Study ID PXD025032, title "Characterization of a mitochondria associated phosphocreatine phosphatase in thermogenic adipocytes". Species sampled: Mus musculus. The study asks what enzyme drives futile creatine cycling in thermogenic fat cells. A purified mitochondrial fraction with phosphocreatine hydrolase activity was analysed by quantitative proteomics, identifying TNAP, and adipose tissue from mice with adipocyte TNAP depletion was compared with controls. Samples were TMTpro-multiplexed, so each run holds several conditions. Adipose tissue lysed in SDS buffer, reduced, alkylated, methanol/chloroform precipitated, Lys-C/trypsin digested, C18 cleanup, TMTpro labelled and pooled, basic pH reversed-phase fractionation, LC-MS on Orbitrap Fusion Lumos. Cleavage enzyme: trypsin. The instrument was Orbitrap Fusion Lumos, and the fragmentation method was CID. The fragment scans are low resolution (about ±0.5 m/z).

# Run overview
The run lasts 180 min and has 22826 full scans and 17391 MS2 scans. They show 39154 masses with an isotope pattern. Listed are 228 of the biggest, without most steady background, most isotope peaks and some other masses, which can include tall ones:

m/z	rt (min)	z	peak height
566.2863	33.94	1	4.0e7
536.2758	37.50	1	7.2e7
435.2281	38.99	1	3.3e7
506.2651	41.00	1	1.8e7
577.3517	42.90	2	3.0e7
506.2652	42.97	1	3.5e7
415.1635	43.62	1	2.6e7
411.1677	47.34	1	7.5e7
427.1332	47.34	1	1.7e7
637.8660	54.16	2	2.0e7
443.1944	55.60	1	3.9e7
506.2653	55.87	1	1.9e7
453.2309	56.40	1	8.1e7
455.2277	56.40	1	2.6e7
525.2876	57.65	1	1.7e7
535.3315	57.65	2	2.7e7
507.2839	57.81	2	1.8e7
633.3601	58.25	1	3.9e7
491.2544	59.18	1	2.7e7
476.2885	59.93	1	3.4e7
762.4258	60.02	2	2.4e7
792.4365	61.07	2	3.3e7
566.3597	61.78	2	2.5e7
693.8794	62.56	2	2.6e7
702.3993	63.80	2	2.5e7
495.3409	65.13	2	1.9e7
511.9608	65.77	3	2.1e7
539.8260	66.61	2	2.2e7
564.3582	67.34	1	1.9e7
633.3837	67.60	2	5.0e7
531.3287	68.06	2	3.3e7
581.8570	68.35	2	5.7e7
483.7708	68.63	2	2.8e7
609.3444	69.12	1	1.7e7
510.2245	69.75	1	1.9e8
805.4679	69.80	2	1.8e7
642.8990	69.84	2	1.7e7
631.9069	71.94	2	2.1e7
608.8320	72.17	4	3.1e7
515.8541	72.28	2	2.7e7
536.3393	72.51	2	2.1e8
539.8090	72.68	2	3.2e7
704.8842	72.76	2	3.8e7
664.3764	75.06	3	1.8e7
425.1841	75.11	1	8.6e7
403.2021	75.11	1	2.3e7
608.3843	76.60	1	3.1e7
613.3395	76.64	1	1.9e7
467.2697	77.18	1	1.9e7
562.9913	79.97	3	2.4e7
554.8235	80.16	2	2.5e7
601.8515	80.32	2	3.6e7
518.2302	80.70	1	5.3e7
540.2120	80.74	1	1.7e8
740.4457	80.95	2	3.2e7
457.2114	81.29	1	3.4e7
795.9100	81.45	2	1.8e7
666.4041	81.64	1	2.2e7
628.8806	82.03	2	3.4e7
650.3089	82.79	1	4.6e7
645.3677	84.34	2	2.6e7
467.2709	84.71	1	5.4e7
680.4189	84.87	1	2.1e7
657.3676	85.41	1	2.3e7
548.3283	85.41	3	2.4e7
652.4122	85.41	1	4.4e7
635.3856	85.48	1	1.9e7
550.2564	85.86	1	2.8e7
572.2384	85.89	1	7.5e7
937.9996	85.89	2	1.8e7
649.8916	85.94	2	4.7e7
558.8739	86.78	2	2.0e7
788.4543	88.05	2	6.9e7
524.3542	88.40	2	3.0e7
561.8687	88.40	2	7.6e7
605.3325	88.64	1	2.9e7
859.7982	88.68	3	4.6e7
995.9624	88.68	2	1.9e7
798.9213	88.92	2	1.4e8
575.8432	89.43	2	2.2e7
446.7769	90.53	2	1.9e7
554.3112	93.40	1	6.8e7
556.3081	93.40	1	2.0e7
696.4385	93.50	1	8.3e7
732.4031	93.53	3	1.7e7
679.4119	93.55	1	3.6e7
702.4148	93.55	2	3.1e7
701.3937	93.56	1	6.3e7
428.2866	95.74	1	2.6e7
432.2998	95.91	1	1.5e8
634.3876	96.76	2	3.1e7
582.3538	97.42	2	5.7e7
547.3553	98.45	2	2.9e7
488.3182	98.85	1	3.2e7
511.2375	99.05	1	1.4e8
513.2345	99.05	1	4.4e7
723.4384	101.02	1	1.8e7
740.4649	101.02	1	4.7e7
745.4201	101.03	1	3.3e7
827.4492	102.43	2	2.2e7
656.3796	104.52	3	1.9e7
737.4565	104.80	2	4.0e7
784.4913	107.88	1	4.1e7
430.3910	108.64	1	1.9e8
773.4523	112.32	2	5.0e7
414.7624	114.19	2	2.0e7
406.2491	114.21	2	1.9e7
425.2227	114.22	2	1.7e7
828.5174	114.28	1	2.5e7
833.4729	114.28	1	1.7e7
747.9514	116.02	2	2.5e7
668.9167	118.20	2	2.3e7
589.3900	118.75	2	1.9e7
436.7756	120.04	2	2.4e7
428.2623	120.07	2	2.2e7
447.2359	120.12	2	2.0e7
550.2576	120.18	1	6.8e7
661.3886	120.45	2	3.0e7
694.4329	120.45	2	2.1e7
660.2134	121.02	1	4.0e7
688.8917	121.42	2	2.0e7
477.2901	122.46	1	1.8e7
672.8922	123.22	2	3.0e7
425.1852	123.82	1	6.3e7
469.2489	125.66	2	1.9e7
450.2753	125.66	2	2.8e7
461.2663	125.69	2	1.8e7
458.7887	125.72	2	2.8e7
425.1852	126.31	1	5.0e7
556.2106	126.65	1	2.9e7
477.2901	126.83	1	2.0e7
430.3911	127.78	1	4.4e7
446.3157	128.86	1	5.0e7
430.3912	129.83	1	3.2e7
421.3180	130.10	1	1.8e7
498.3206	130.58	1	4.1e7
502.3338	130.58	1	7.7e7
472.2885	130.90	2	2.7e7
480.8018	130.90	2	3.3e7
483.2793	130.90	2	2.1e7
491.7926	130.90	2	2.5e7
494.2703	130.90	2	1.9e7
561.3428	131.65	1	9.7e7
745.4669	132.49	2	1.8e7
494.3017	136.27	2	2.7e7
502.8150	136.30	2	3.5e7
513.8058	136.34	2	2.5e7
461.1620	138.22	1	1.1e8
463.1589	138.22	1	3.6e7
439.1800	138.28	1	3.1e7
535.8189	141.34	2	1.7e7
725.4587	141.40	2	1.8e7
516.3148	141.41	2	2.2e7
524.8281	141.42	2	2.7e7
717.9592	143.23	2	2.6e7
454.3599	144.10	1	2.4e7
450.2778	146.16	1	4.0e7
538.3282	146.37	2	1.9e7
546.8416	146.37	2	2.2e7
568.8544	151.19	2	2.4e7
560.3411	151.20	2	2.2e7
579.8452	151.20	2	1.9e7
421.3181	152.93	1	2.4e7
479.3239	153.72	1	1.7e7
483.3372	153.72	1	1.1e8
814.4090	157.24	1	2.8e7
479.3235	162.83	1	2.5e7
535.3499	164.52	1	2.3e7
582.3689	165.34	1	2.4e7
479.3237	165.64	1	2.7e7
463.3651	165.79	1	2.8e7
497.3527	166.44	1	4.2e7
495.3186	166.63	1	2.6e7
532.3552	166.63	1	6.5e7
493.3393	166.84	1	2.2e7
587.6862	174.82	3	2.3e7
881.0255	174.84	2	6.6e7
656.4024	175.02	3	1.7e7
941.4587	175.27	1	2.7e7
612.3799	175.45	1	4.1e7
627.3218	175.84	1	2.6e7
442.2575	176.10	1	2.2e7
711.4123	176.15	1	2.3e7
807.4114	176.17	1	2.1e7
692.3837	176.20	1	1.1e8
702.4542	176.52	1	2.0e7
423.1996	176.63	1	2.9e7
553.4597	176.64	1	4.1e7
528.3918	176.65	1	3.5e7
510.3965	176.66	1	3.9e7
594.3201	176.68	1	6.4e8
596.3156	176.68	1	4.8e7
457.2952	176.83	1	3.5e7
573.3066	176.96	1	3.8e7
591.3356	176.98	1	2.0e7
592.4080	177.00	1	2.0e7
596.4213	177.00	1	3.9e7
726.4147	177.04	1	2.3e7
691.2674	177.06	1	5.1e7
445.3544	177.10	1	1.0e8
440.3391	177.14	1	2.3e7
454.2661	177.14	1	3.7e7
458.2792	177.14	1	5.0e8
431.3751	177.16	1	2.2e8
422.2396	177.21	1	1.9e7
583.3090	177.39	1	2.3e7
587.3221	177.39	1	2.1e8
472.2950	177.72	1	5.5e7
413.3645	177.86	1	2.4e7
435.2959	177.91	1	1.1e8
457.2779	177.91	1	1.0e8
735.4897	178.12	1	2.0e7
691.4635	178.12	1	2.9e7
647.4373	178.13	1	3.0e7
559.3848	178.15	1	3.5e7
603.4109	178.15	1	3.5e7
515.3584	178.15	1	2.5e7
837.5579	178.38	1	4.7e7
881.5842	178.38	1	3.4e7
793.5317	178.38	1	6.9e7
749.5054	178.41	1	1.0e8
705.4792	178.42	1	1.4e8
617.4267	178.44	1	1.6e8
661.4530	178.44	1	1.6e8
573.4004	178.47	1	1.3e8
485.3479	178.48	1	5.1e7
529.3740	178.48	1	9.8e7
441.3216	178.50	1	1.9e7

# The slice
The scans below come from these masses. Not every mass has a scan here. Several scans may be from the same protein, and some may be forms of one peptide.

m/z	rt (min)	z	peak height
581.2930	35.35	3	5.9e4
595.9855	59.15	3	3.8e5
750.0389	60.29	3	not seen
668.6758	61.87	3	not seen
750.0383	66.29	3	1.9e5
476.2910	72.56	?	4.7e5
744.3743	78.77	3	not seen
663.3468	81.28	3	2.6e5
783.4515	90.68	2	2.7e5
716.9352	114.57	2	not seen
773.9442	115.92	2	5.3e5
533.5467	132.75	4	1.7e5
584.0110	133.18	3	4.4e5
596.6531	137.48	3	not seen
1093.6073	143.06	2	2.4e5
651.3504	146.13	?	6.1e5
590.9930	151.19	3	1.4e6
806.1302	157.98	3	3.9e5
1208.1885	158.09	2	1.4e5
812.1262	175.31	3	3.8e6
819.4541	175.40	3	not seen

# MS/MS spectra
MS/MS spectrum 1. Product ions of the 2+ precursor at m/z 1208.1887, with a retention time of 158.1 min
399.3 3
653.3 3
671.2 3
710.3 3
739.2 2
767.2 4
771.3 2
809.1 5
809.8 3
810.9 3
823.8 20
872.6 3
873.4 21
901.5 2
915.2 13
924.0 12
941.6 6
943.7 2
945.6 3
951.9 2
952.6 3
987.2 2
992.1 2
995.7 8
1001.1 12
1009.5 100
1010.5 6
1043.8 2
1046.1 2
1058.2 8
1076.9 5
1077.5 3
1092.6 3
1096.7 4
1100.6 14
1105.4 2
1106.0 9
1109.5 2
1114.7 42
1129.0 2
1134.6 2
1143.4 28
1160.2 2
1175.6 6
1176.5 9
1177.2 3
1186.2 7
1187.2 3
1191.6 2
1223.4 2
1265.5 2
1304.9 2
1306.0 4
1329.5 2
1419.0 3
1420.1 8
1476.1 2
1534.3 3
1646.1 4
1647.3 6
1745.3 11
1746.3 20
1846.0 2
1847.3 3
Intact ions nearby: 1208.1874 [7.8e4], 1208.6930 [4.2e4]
Peptide: [+229.1629]-SISK[+229.1629]AMVENGGLVTGNPLGI (confidence 99%)
Explained peaks:
- y4, 399.3
- b12^2, 823.8
- b13^2, 873.4
- b14^2, 924.0
- b16^2, 1009.5
- b6, 1076.9
- b8, 1304.9
- b9, 1419.0
- b10, 1476.1
- b12, 1646.1
- b13, 1745.3

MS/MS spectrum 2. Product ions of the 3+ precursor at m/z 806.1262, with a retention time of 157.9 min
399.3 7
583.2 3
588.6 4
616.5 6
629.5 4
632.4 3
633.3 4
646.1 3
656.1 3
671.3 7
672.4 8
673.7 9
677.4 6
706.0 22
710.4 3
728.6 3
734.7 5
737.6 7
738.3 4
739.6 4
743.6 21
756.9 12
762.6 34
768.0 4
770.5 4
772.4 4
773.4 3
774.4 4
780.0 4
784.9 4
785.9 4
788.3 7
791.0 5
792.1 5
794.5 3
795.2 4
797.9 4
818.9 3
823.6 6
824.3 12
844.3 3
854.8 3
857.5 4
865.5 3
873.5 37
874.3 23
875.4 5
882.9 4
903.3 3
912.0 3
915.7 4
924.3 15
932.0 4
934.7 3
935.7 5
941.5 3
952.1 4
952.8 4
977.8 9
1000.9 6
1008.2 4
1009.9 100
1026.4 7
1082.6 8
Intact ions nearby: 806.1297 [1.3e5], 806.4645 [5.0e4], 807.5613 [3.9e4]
Peptide: unknown

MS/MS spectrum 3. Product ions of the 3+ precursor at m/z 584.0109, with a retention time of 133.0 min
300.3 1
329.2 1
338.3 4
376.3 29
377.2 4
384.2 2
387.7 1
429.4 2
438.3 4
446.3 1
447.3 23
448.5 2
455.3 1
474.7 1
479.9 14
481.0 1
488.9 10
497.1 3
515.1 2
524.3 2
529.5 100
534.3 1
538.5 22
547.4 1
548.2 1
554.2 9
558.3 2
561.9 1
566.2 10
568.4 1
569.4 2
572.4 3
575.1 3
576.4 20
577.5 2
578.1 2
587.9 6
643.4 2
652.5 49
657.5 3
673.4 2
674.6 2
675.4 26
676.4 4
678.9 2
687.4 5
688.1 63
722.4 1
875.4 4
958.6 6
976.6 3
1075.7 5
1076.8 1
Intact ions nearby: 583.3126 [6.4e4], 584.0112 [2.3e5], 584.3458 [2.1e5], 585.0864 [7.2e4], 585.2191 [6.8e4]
Peptide: [+229.1629]-ALDQFATVVEAK[+229.1629] (confidence 99%)
Explained peaks:
- y4^2, 338.3
- y1, 376.3
- y1 M+1, 377.2
- y2, 447.3
- y2 M+1, 448.5
- b7-H2O^2, 479.9
- b7^2, 488.9
- b8-H2O^2 or b3, 529.5
- b8^2 or y8-H2O^2, 538.5
- y3, 576.4
- y3 M+1, 577.5
- b9^2, 587.9
- b10^2, 652.5
- y4, 675.4
- y4 M+1, 676.4
- b11^2, 688.1
- b7-H2O, 958.6
- b7, 976.6
- b8, 1075.7
- b8 M+1, 1076.8

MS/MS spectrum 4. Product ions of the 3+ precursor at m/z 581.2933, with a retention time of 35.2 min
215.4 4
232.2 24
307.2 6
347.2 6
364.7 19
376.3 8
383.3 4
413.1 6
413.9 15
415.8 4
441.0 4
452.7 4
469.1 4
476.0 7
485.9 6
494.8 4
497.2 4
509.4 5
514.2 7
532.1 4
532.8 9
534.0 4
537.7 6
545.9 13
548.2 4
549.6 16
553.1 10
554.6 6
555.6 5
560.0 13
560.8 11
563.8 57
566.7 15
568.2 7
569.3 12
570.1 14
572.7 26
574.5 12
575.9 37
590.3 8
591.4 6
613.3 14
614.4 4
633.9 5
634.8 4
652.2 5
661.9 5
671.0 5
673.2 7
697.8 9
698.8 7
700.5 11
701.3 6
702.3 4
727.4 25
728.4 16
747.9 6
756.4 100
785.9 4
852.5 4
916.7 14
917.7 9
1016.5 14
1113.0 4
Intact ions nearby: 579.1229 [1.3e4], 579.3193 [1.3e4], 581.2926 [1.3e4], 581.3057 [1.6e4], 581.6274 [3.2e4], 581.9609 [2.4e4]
Peptide: [+229.1629]-NGLVSSEVHNEDGR (confidence 95%)
Explained peaks:
- y2, 232.2
- y3, 347.2
- b2-H2O, 383.3
- y7^2, 413.9
- b3, 514.2
- y5, 590.3
- b4, 613.3
- b4 M+1, 614.4
- b10^2, 633.9
- b5, 700.5
- y6, 727.4

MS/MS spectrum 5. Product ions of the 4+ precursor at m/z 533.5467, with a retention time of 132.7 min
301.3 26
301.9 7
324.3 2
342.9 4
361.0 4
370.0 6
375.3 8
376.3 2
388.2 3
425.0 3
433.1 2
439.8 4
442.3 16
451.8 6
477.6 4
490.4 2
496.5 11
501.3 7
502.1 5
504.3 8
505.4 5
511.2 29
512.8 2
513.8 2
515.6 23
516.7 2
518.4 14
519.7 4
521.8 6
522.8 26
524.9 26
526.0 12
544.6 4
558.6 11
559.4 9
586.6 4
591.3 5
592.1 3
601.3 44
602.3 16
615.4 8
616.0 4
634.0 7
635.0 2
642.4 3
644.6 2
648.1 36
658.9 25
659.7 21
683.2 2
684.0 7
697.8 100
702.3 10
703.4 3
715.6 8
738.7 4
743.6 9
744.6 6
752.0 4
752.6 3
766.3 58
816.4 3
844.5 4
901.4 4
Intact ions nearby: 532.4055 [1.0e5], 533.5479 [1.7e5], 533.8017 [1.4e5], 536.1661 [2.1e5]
Peptide: no reliable match

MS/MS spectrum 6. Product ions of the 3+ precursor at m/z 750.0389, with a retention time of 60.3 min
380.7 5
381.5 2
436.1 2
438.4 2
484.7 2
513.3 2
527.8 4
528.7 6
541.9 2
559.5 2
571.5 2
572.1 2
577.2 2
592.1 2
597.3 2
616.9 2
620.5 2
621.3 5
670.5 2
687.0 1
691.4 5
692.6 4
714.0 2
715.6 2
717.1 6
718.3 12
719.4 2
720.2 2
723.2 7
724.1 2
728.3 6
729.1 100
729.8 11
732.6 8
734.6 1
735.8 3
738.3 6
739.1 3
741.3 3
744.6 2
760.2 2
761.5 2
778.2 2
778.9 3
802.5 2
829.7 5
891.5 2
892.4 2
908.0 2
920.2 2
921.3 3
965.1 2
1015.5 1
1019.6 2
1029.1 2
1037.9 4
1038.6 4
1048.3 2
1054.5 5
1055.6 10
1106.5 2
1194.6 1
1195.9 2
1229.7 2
Peptide: [+229.1629]-ENM[+15.9949]ASLQSSPQHQELFR isolated at M+1 (confidence 85%)
Explained peaks:
- y8^2, 527.8
- b3, 620.5
- b4, 691.4
- y12^2, 735.8
- y6, 829.7
- y8, 1054.5

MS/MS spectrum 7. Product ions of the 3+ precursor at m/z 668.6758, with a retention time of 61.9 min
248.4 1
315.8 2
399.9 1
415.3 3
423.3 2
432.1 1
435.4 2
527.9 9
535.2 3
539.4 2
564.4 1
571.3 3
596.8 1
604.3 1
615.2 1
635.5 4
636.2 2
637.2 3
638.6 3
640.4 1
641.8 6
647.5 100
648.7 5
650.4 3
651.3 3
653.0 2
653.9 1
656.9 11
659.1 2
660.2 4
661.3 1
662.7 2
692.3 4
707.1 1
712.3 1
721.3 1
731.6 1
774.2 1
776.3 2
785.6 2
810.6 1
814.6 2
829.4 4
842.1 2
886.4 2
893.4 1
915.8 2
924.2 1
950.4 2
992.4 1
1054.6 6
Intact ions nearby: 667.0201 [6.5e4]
Peptide: [+229.1629]-M[+15.9949]ASLQSSPQHQELFR (confidence 99%)
Explained peaks:
- y6^2, 415.3
- y8^2, 527.9
- b3, 535.2
- y9^2, 571.3
- b10-H2O^2, 647.5
- b10^2, 656.9
- prec-H2O^3, 662.7
- y5, 692.3
- y6, 829.4
- b7, 950.4
- y8, 1054.6

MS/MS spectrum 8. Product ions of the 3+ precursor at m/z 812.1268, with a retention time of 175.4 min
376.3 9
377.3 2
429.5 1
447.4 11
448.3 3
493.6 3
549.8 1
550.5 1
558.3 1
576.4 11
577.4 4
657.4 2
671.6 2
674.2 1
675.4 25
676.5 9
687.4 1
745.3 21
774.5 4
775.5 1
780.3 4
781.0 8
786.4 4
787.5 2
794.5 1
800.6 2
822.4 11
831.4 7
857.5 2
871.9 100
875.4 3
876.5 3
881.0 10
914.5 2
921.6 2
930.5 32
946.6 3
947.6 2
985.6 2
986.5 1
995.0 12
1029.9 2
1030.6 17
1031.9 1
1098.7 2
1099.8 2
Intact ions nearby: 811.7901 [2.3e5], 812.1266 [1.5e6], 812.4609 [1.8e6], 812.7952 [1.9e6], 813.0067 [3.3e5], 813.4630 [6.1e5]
Compared with scan 3, the neutral mass is about 684.35 Da heavier. The peaks in common include that scan's y1, y2, y3 and y4. Shifted by that mass, divided by the ion's charge: that scan's b9^2 to 930.5 (b16^2 here), b10^2 to 995.0 (b17^2 here).
Peptide: [+229.1629]-SGELAVQALDQFATVVEAK[+229.1629] (confidence 99%)
Explained peaks:
- y1, 376.3
- y1 M+1, 377.3
- y2, 447.4
- y2 M+1, 448.3
- y3, 576.4
- y3 M+1, 577.4
- y4, 675.4
- y4 M+1, 676.5
- b12^2, 745.3
- y5, 774.5
- y5 M+1, 775.5
- b13^2, 780.3
- b6, 786.4
- b6 M+1, 787.5
- b14-H2O^2 or b14-NH3^2, 822.4
- b15-H2O^2, 871.9
- y6, 875.4
- b15^2, 881.0
- b16^2, 930.5
- y7, 946.6
- y7 M+1, 947.6
- b17^2, 995.0

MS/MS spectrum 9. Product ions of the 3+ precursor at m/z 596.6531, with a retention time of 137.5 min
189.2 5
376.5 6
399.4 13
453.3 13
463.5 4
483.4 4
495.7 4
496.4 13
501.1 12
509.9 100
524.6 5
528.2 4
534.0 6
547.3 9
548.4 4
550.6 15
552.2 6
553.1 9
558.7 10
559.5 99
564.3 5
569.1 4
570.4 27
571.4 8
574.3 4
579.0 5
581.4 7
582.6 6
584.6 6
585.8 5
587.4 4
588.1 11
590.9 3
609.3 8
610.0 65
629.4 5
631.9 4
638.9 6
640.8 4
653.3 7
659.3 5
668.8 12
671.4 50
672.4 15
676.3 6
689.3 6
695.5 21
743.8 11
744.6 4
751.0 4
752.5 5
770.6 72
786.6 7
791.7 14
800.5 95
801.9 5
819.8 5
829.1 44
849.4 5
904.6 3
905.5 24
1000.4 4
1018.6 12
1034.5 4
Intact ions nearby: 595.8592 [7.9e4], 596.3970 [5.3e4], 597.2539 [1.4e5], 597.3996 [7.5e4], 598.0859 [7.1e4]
Against scan 1, this peptide measures about 627.43 Da lighter. Shared peaks include scan 1's y4. Moved by the same mass, divided by the ion's charge: scan 1's b12 to 1018.6 (b8 here), b12^2 to 509.9 (b8^2 here), b13^2 to 559.5 (b9^2 here), b14^2 to 610.0 (b10^2 here), b16^2 to 695.5 (b12^2 here).
Peptide: [+229.1629]-AM[+15.9949]VEN[+0.9840]GGLVTGNPLGI (confidence 98%)
Explained peaks:
- y2, 189.2
- y4, 399.4
- b7^2, 453.3
- y5-NH3, 496.4
- b8-H2O^2, 501.1
- b8^2, 509.9
- b3, 547.3
- b3 M+1, 548.4
- b9-H2O^2, 550.6
- b9^2, 559.5
- y6, 570.4
- y6 M+1, 571.4
- b10^2, 610.0
- y7, 671.4
- y7 M+1, 672.4
- b4, 676.3
- b12^2, 695.5
- b13^2, 743.8
- y8, 770.6
- b14-H2O^2 or b5, 791.7
- b14^2, 800.5
- b15^2, 829.1
- b7, 905.5
- b8, 1018.6

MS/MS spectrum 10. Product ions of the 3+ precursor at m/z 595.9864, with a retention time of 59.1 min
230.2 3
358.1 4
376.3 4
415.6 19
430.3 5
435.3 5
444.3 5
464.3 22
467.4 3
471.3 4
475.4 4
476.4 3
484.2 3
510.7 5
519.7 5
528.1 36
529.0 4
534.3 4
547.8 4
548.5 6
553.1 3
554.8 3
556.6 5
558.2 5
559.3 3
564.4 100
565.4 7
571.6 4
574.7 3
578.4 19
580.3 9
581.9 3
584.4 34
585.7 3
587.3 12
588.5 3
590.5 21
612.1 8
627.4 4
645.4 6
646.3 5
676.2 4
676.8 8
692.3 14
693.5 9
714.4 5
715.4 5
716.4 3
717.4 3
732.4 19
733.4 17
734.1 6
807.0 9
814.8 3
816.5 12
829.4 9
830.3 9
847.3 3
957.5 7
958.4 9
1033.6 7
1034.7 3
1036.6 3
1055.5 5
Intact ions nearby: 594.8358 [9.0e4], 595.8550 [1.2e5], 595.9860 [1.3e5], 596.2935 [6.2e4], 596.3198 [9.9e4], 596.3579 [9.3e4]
Compared with scan 7, this peptide measures about 218.07 Da lighter. The peaks in common include scan 7's y5 and y8^2. Shifted by that mass, divided by the ion's charge: that scan's b7 to 732.4 (b5 here), b10^2 to 547.8 (b8^2 here).
Peptide: [+229.1629]-SLQSSPQHQELFR (confidence 99%)
Explained peaks:
- y6^2 or b6^2, 415.6
- b2, 430.3
- y3, 435.3
- y8^2, 528.1
- b8^2, 547.8
- y4, 564.4
- y4 M+1, 565.4
- b9^2, 612.1
- b4-H2O, 627.4
- b4, 645.4
- y5, 692.3
- b5-H2O, 714.4
- b5, 732.4
- y6 or b6, 829.4

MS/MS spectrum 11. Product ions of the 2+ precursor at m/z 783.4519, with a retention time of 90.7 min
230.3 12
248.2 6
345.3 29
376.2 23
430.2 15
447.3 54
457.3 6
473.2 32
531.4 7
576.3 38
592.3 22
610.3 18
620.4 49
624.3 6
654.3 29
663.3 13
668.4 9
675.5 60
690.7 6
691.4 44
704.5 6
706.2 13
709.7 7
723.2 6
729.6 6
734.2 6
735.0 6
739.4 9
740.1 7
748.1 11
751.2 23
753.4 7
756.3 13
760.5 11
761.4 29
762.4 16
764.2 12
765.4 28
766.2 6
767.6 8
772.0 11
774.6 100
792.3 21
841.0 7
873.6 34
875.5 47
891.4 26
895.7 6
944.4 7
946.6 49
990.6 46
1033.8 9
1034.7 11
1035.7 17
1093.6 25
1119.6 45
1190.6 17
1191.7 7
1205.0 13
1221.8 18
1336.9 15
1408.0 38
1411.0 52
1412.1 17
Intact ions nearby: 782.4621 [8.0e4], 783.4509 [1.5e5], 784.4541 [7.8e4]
Compared with scan 3, the neutral mass is about 184.12 Da lighter. Recurring here: scan 3's y1, y2, y3 and y4. Shifted by that mass: that scan's b7 to 792.3 (b5 here), b8 to 891.4 (b6 here).
Peptide: [+229.1629]-DQFATVVEAK[+229.1629] (confidence 99%)
Explained peaks:
- b1, 345.3
- y1, 376.2
- y2, 447.3
- b2, 473.2
- y3, 576.3
- a3, 592.3
- b3, 620.4
- a4, 663.3
- y4, 675.5
- b4, 691.4
- b5, 792.3
- b6-H2O, 873.6
- y6, 875.5
- b6, 891.4
- y7, 946.6
- b7, 990.6
- y8, 1093.6
- b8, 1119.6
- b9, 1190.6
- b9 M+1, 1191.7
- y9, 1221.8

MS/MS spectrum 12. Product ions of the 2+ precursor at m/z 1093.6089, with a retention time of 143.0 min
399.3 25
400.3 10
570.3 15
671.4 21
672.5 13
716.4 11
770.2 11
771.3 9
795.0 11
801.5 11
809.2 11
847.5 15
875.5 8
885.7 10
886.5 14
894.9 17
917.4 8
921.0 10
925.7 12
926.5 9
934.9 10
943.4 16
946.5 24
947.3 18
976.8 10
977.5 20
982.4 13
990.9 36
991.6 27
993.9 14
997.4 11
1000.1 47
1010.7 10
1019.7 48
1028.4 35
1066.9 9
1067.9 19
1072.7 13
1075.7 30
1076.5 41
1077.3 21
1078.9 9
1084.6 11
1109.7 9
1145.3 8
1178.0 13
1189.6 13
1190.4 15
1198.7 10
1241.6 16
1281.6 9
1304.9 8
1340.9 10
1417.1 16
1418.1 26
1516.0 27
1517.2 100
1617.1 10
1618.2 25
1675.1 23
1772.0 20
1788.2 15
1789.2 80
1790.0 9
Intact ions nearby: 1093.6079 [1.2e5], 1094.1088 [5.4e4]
Relative to scan 1, this peptide measures about 229.16 Da lighter. Shared peaks include scan 1's y4. Shifted by that mass, divided by the ion's charge: scan 1's b6 to 847.5, b8 to 1075.7, b9 to 1189.6, b13 to 1516.0, b14^2 to 809.2.
Peptide: SISK[+229.1629]AMVENGGLVTGNPLGI (confidence 99%)
Explained peaks:
- y4, 399.3
- y6, 570.3
- y7, 671.4
- b5, 716.4
- b14^2, 809.2
- b6, 847.5
- b7, 946.5
- b18-H2O^2, 990.9
- y18^2, 993.9
- y11, 997.4
- b19^2, 1028.4
- b8, 1075.7
- prec-H2O^2, 1084.6
- b9, 1189.6
- b13, 1516.0
- b14, 1617.1
- b16, 1788.2

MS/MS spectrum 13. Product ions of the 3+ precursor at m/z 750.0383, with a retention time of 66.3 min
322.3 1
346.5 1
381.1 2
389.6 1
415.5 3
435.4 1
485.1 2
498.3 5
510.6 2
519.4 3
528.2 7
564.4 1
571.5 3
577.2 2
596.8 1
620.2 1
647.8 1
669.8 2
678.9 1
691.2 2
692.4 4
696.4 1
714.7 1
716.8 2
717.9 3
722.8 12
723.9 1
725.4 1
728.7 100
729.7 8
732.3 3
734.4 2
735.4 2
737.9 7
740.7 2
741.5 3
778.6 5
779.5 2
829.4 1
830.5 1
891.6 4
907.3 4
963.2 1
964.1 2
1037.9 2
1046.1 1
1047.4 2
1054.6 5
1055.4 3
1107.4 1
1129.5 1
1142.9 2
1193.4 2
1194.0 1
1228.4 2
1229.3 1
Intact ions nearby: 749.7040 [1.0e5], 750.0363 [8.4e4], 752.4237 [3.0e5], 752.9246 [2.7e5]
Peptide: [+229.1629]-ENM[+15.9949]ASLQSSPQHQELFR isolated at M+1 (confidence 80%)
Explained peaks:
- y6^2, 415.5
- y9^2, 571.5
- y5, 692.4
- b6, 891.6
- y8, 1054.6
- y8 M+1, 1055.4

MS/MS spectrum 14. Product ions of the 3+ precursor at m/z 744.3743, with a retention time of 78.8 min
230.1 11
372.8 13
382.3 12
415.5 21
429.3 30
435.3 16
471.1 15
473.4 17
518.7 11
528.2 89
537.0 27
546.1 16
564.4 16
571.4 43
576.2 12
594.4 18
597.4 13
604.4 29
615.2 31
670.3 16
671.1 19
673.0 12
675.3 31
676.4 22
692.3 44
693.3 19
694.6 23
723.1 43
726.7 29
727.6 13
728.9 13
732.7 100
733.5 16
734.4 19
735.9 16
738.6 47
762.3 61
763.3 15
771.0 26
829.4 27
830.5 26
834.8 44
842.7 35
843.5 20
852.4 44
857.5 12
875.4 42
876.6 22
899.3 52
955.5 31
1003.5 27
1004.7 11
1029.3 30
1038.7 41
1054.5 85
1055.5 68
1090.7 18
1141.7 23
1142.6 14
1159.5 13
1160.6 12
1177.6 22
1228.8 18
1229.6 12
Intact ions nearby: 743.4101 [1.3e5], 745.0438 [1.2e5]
Relative to scan 10, this peptide measures about 445.16 Da heavier. Recurring here: scan 10's y3, y4, y5 and y8^2. Shifted by that mass, divided by the ion's charge: that scan's b2 to 875.4 (b6 here), b5 to 1177.6 (b9 here), b9^2 to 834.8 (b13^2 here).
Peptide: [+229.1629]-ENMASLQSSPQHQELFR (confidence 99%)
Explained peaks:
- y3, 435.3
- b2, 473.4
- y8-H2O^2, 518.7
- y8^2, 528.2
- b8-H2O^2, 537.0
- y4, 564.4
- y9^2, 571.4
- a3, 576.2
- y10^2, 615.2
- b4, 675.3
- y5, 692.3
- y5 M+1, 693.3
- a5, 734.4
- y12^2, 735.9
- prec-H2O^3, 738.6
- b5, 762.3
- b5 M+1, 763.3
- y6, 829.4
- b13^2, 834.8
- b6, 875.4
- b6 M+1, 876.6
- b14^2, 899.3
- b15^2, 955.5
- b7, 1003.5
- b7 M+1, 1004.7
- b16^2, 1029.3
- y8, 1054.5
- y8 M+1, 1055.5
- y9, 1141.7
- y9 M+1, 1142.6
- b9-H2O, 1159.5
- b9-H2O M+1, 1160.6
- b9, 1177.6

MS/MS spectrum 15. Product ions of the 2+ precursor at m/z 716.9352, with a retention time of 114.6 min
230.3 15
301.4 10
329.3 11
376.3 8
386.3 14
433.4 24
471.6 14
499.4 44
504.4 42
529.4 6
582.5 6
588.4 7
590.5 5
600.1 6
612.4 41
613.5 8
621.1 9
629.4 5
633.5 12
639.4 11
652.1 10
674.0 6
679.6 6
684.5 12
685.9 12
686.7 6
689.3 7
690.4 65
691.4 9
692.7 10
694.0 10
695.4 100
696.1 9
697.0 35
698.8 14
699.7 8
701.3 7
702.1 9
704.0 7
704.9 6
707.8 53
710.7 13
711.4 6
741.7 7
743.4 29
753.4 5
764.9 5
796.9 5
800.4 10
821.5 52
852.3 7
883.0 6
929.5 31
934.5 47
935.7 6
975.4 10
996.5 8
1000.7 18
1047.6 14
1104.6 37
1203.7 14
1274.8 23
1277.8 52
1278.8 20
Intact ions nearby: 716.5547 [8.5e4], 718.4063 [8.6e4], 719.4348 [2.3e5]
Peptide: [+229.1629]-VGLLMGEAGK[+229.1629] (confidence 99%)
Explained peaks:
- a1, 301.4
- b1, 329.3
- y1, 376.3
- b2, 386.3
- y2, 433.4
- b3, 499.4
- y3, 504.4
- b4, 612.4
- b4 M+1, 613.5
- y4, 633.5
- y5, 690.4
- y5 M+1, 691.4
- prec-H2O^2, 707.8
- b5, 743.4
- b6, 800.4
- y6, 821.5
- b7, 929.5
- y7, 934.5
- y8, 1047.6
- y9, 1104.6

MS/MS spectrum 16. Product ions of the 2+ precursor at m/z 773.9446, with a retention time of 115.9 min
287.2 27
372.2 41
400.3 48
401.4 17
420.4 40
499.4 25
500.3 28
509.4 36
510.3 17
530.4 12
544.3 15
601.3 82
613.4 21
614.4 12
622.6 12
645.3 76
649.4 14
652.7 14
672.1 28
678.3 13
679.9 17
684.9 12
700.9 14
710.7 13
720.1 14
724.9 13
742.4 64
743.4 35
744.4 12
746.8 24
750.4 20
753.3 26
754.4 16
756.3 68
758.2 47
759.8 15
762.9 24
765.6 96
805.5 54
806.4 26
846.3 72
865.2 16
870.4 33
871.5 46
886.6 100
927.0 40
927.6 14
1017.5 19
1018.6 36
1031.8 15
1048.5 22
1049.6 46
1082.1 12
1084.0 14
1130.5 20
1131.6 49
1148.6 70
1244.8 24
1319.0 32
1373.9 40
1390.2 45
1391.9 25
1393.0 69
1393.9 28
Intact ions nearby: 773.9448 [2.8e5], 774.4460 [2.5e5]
Peptide: [+229.1629]-GIVNEQ[+0.9840]FLLQR (confidence 75%); or [+229.1629]-GIVNEQFLLQ[+0.9840]R (confidence 10%)
The fragments leave the site open.
Explained peaks (first sequence):
- b1, 287.2
- a2, 372.2
- b2, 400.3
- b2 M+1, 401.4
- b3, 499.4
- b4, 613.4
- b5, 742.4
- b5 M+1, 743.4
- y6, 805.5
- y6 M+1, 806.4
- b6, 871.5
- b7, 1018.6
- y8, 1048.5
- b8, 1131.6
- b9, 1244.8

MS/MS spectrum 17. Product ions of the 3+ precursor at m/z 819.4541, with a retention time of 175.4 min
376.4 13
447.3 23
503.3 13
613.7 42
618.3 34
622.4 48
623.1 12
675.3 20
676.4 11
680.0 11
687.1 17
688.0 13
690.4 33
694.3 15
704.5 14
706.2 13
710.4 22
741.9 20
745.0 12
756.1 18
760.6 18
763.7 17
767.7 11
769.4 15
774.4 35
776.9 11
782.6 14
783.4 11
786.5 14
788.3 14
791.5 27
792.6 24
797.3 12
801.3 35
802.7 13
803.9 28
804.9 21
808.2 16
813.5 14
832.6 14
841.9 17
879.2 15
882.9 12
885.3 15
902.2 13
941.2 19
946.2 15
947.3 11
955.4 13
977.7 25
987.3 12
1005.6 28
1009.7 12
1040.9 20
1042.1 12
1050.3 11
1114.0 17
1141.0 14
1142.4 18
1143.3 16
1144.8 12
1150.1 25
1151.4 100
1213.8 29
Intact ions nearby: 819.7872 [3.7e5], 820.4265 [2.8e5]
Peptide: unknown

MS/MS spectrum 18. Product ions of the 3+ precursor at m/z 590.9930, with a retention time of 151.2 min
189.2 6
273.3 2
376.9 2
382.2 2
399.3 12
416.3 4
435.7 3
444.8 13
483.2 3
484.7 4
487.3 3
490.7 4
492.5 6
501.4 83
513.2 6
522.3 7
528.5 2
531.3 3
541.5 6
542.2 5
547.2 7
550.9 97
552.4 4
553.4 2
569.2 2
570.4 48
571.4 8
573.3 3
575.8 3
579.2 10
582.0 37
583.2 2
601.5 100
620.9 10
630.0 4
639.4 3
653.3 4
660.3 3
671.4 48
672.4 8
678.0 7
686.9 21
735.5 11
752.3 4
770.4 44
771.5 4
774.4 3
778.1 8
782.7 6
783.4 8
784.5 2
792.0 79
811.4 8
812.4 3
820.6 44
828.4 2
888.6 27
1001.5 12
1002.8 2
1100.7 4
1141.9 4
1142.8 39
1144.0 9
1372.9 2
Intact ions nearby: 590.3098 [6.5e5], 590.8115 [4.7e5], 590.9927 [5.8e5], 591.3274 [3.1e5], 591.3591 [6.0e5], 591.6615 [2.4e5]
Relative to scan 12, this peptide measures about 415.25 Da lighter. Shared peaks include scan 12's y4, y6 and y7. Moved by the same mass, divided by the ion's charge: that scan's b7 to 531.3 (b3 here), b8 to 660.3 (b4 here), b9 to 774.4 (b5 here), b13 to 1100.7 (b9 here), b14^2 to 601.5 (b10^2 here).
Peptide: [+229.1629]-AMVENGGLVTGNPLGI (confidence 99%)
Explained peaks:
- y2, 189.2
- a1, 273.3
- y4, 399.3
- b7^2, 444.8
- b8^2, 501.4
- b3, 531.3
- b9^2, 550.9
- y6-H2O, 552.4
- y6-H2O M+1, 553.4
- y6, 570.4
- y6 M+1, 571.4
- b10^2, 601.5
- b11-H2O^2, 620.9
- b11^2, 630.0
- y7-H2O, 653.3
- b4, 660.3
- y7, 671.4
- y7 M+1, 672.4
- b12-H2O^2, 678.0
- b12^2, 686.9
- b13^2, 735.5
- y8, 770.4
- y8 M+1, 771.5
- b5, 774.4
- b14^2, 792.0
- b15-H2O^2, 811.4
- b15^2, 820.6
- b7, 888.6
- b8, 1001.5
- b9, 1100.7

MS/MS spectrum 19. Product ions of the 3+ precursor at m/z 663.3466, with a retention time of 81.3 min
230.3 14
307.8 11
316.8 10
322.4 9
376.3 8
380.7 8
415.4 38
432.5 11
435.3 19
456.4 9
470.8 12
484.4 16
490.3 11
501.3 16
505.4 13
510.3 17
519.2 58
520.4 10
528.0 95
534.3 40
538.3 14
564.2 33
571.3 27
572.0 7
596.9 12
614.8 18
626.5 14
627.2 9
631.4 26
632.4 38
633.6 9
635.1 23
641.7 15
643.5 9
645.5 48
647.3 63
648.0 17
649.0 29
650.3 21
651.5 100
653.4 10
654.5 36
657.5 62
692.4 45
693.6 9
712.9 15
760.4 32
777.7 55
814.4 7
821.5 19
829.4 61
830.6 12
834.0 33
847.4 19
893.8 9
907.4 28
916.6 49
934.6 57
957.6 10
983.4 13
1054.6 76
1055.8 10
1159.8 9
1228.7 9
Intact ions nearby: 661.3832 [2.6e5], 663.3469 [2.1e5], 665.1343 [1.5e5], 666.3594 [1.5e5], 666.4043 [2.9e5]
Relative to scan 7, this peptide measures about 15.99 Da lighter. Shared peaks include scan 7's y5, y6, y6^2, y8 and y8^2. Moved by the same mass, divided by the ion's charge: scan 7's b3 to 519.2, b7 to 934.6, b10^2 to 649.0.
Peptide: [+229.1629]-MASLQSSPQHQELFR (confidence 99%)
Explained peaks:
- y2, 322.4
- y6^2, 415.4
- y3, 435.3
- b3-H2O, 501.3
- b3, 519.2
- y8^2, 528.0
- y4, 564.2
- y9^2 or b9-H2O^2, 571.3
- y10^2, 614.8
- b4, 632.4
- b4 M+1, 633.6
- b10^2, 649.0
- prec-H2O^3, 657.5
- y5, 692.4
- y5 M+1, 693.6
- b11^2, 712.9
- b5, 760.4
- b12^2, 777.7
- y14^2, 814.4
- y6, 829.4
- b13^2, 834.0
- b6, 847.4
- b14^2, 907.4
- b7, 934.6
- y7, 957.6
- y8, 1054.6
- y8 M+1, 1055.8
- b9, 1159.8
- y10, 1228.7

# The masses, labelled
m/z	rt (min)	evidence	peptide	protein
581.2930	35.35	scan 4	[+229.1629]-NGLVSSEVHNEDGR	Tmem106b
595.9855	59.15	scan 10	[+229.1629]-SLQSSPQHQELFR	Acadvl
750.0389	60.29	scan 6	[+229.1629]-ENM[+15.9949]ASLQSSPQHQELFR isolated at M+1	Acadvl
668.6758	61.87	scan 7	[+229.1629]-M[+15.9949]ASLQSSPQHQELFR	Acadvl
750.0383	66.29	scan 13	[+229.1629]-ENM[+15.9949]ASLQSSPQHQELFR isolated at M+1 (uncertain)	Acadvl, if the peptide is right
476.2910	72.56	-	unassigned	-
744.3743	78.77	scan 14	[+229.1629]-ENMASLQSSPQHQELFR	Acadvl
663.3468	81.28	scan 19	[+229.1629]-MASLQSSPQHQELFR	Acadvl
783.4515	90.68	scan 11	[+229.1629]-DQFATVVEAK[+229.1629]	Acadvl
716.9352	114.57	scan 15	[+229.1629]-VGLLMGEAGK[+229.1629]	Acadvl
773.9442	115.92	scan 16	[+229.1629]-GIVNEQ[+0.9840]FLLQR (site uncertain)	Acadvl
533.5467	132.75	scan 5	unassigned	-
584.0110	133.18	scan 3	[+229.1629]-ALDQFATVVEAK[+229.1629]	Acadvl
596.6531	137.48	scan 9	[+229.1629]-AM[+15.9949]VEN[+0.9840]GGLVTGNPLGI	Acadvl
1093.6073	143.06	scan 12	SISK[+229.1629]AMVENGGLVTGNPLGI	Acadvl
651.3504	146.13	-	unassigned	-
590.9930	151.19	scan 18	[+229.1629]-AMVENGGLVTGNPLGI	Acadvl
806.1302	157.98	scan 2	unassigned	-
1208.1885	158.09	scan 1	[+229.1629]-SISK[+229.1629]AMVENGGLVTGNPLGI	Acadvl
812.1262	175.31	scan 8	[+229.1629]-SGELAVQALDQFATVVEAK[+229.1629]	Acadvl
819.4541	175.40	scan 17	unassigned	-

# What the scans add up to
- Scans 1, 3, 6, 7, 8, 9, 10, 11, 12, 14, 15, 16, 18 and 19: 10 peptides of Very long-chain specific acyl-CoA dehydrogenase, mitochondrial (Acadvl, P50544). These scans cover residues 499-508, 533-551, 558-568, 617-633 and 637-656 of its 656 residues. Scan 13 may belong here too.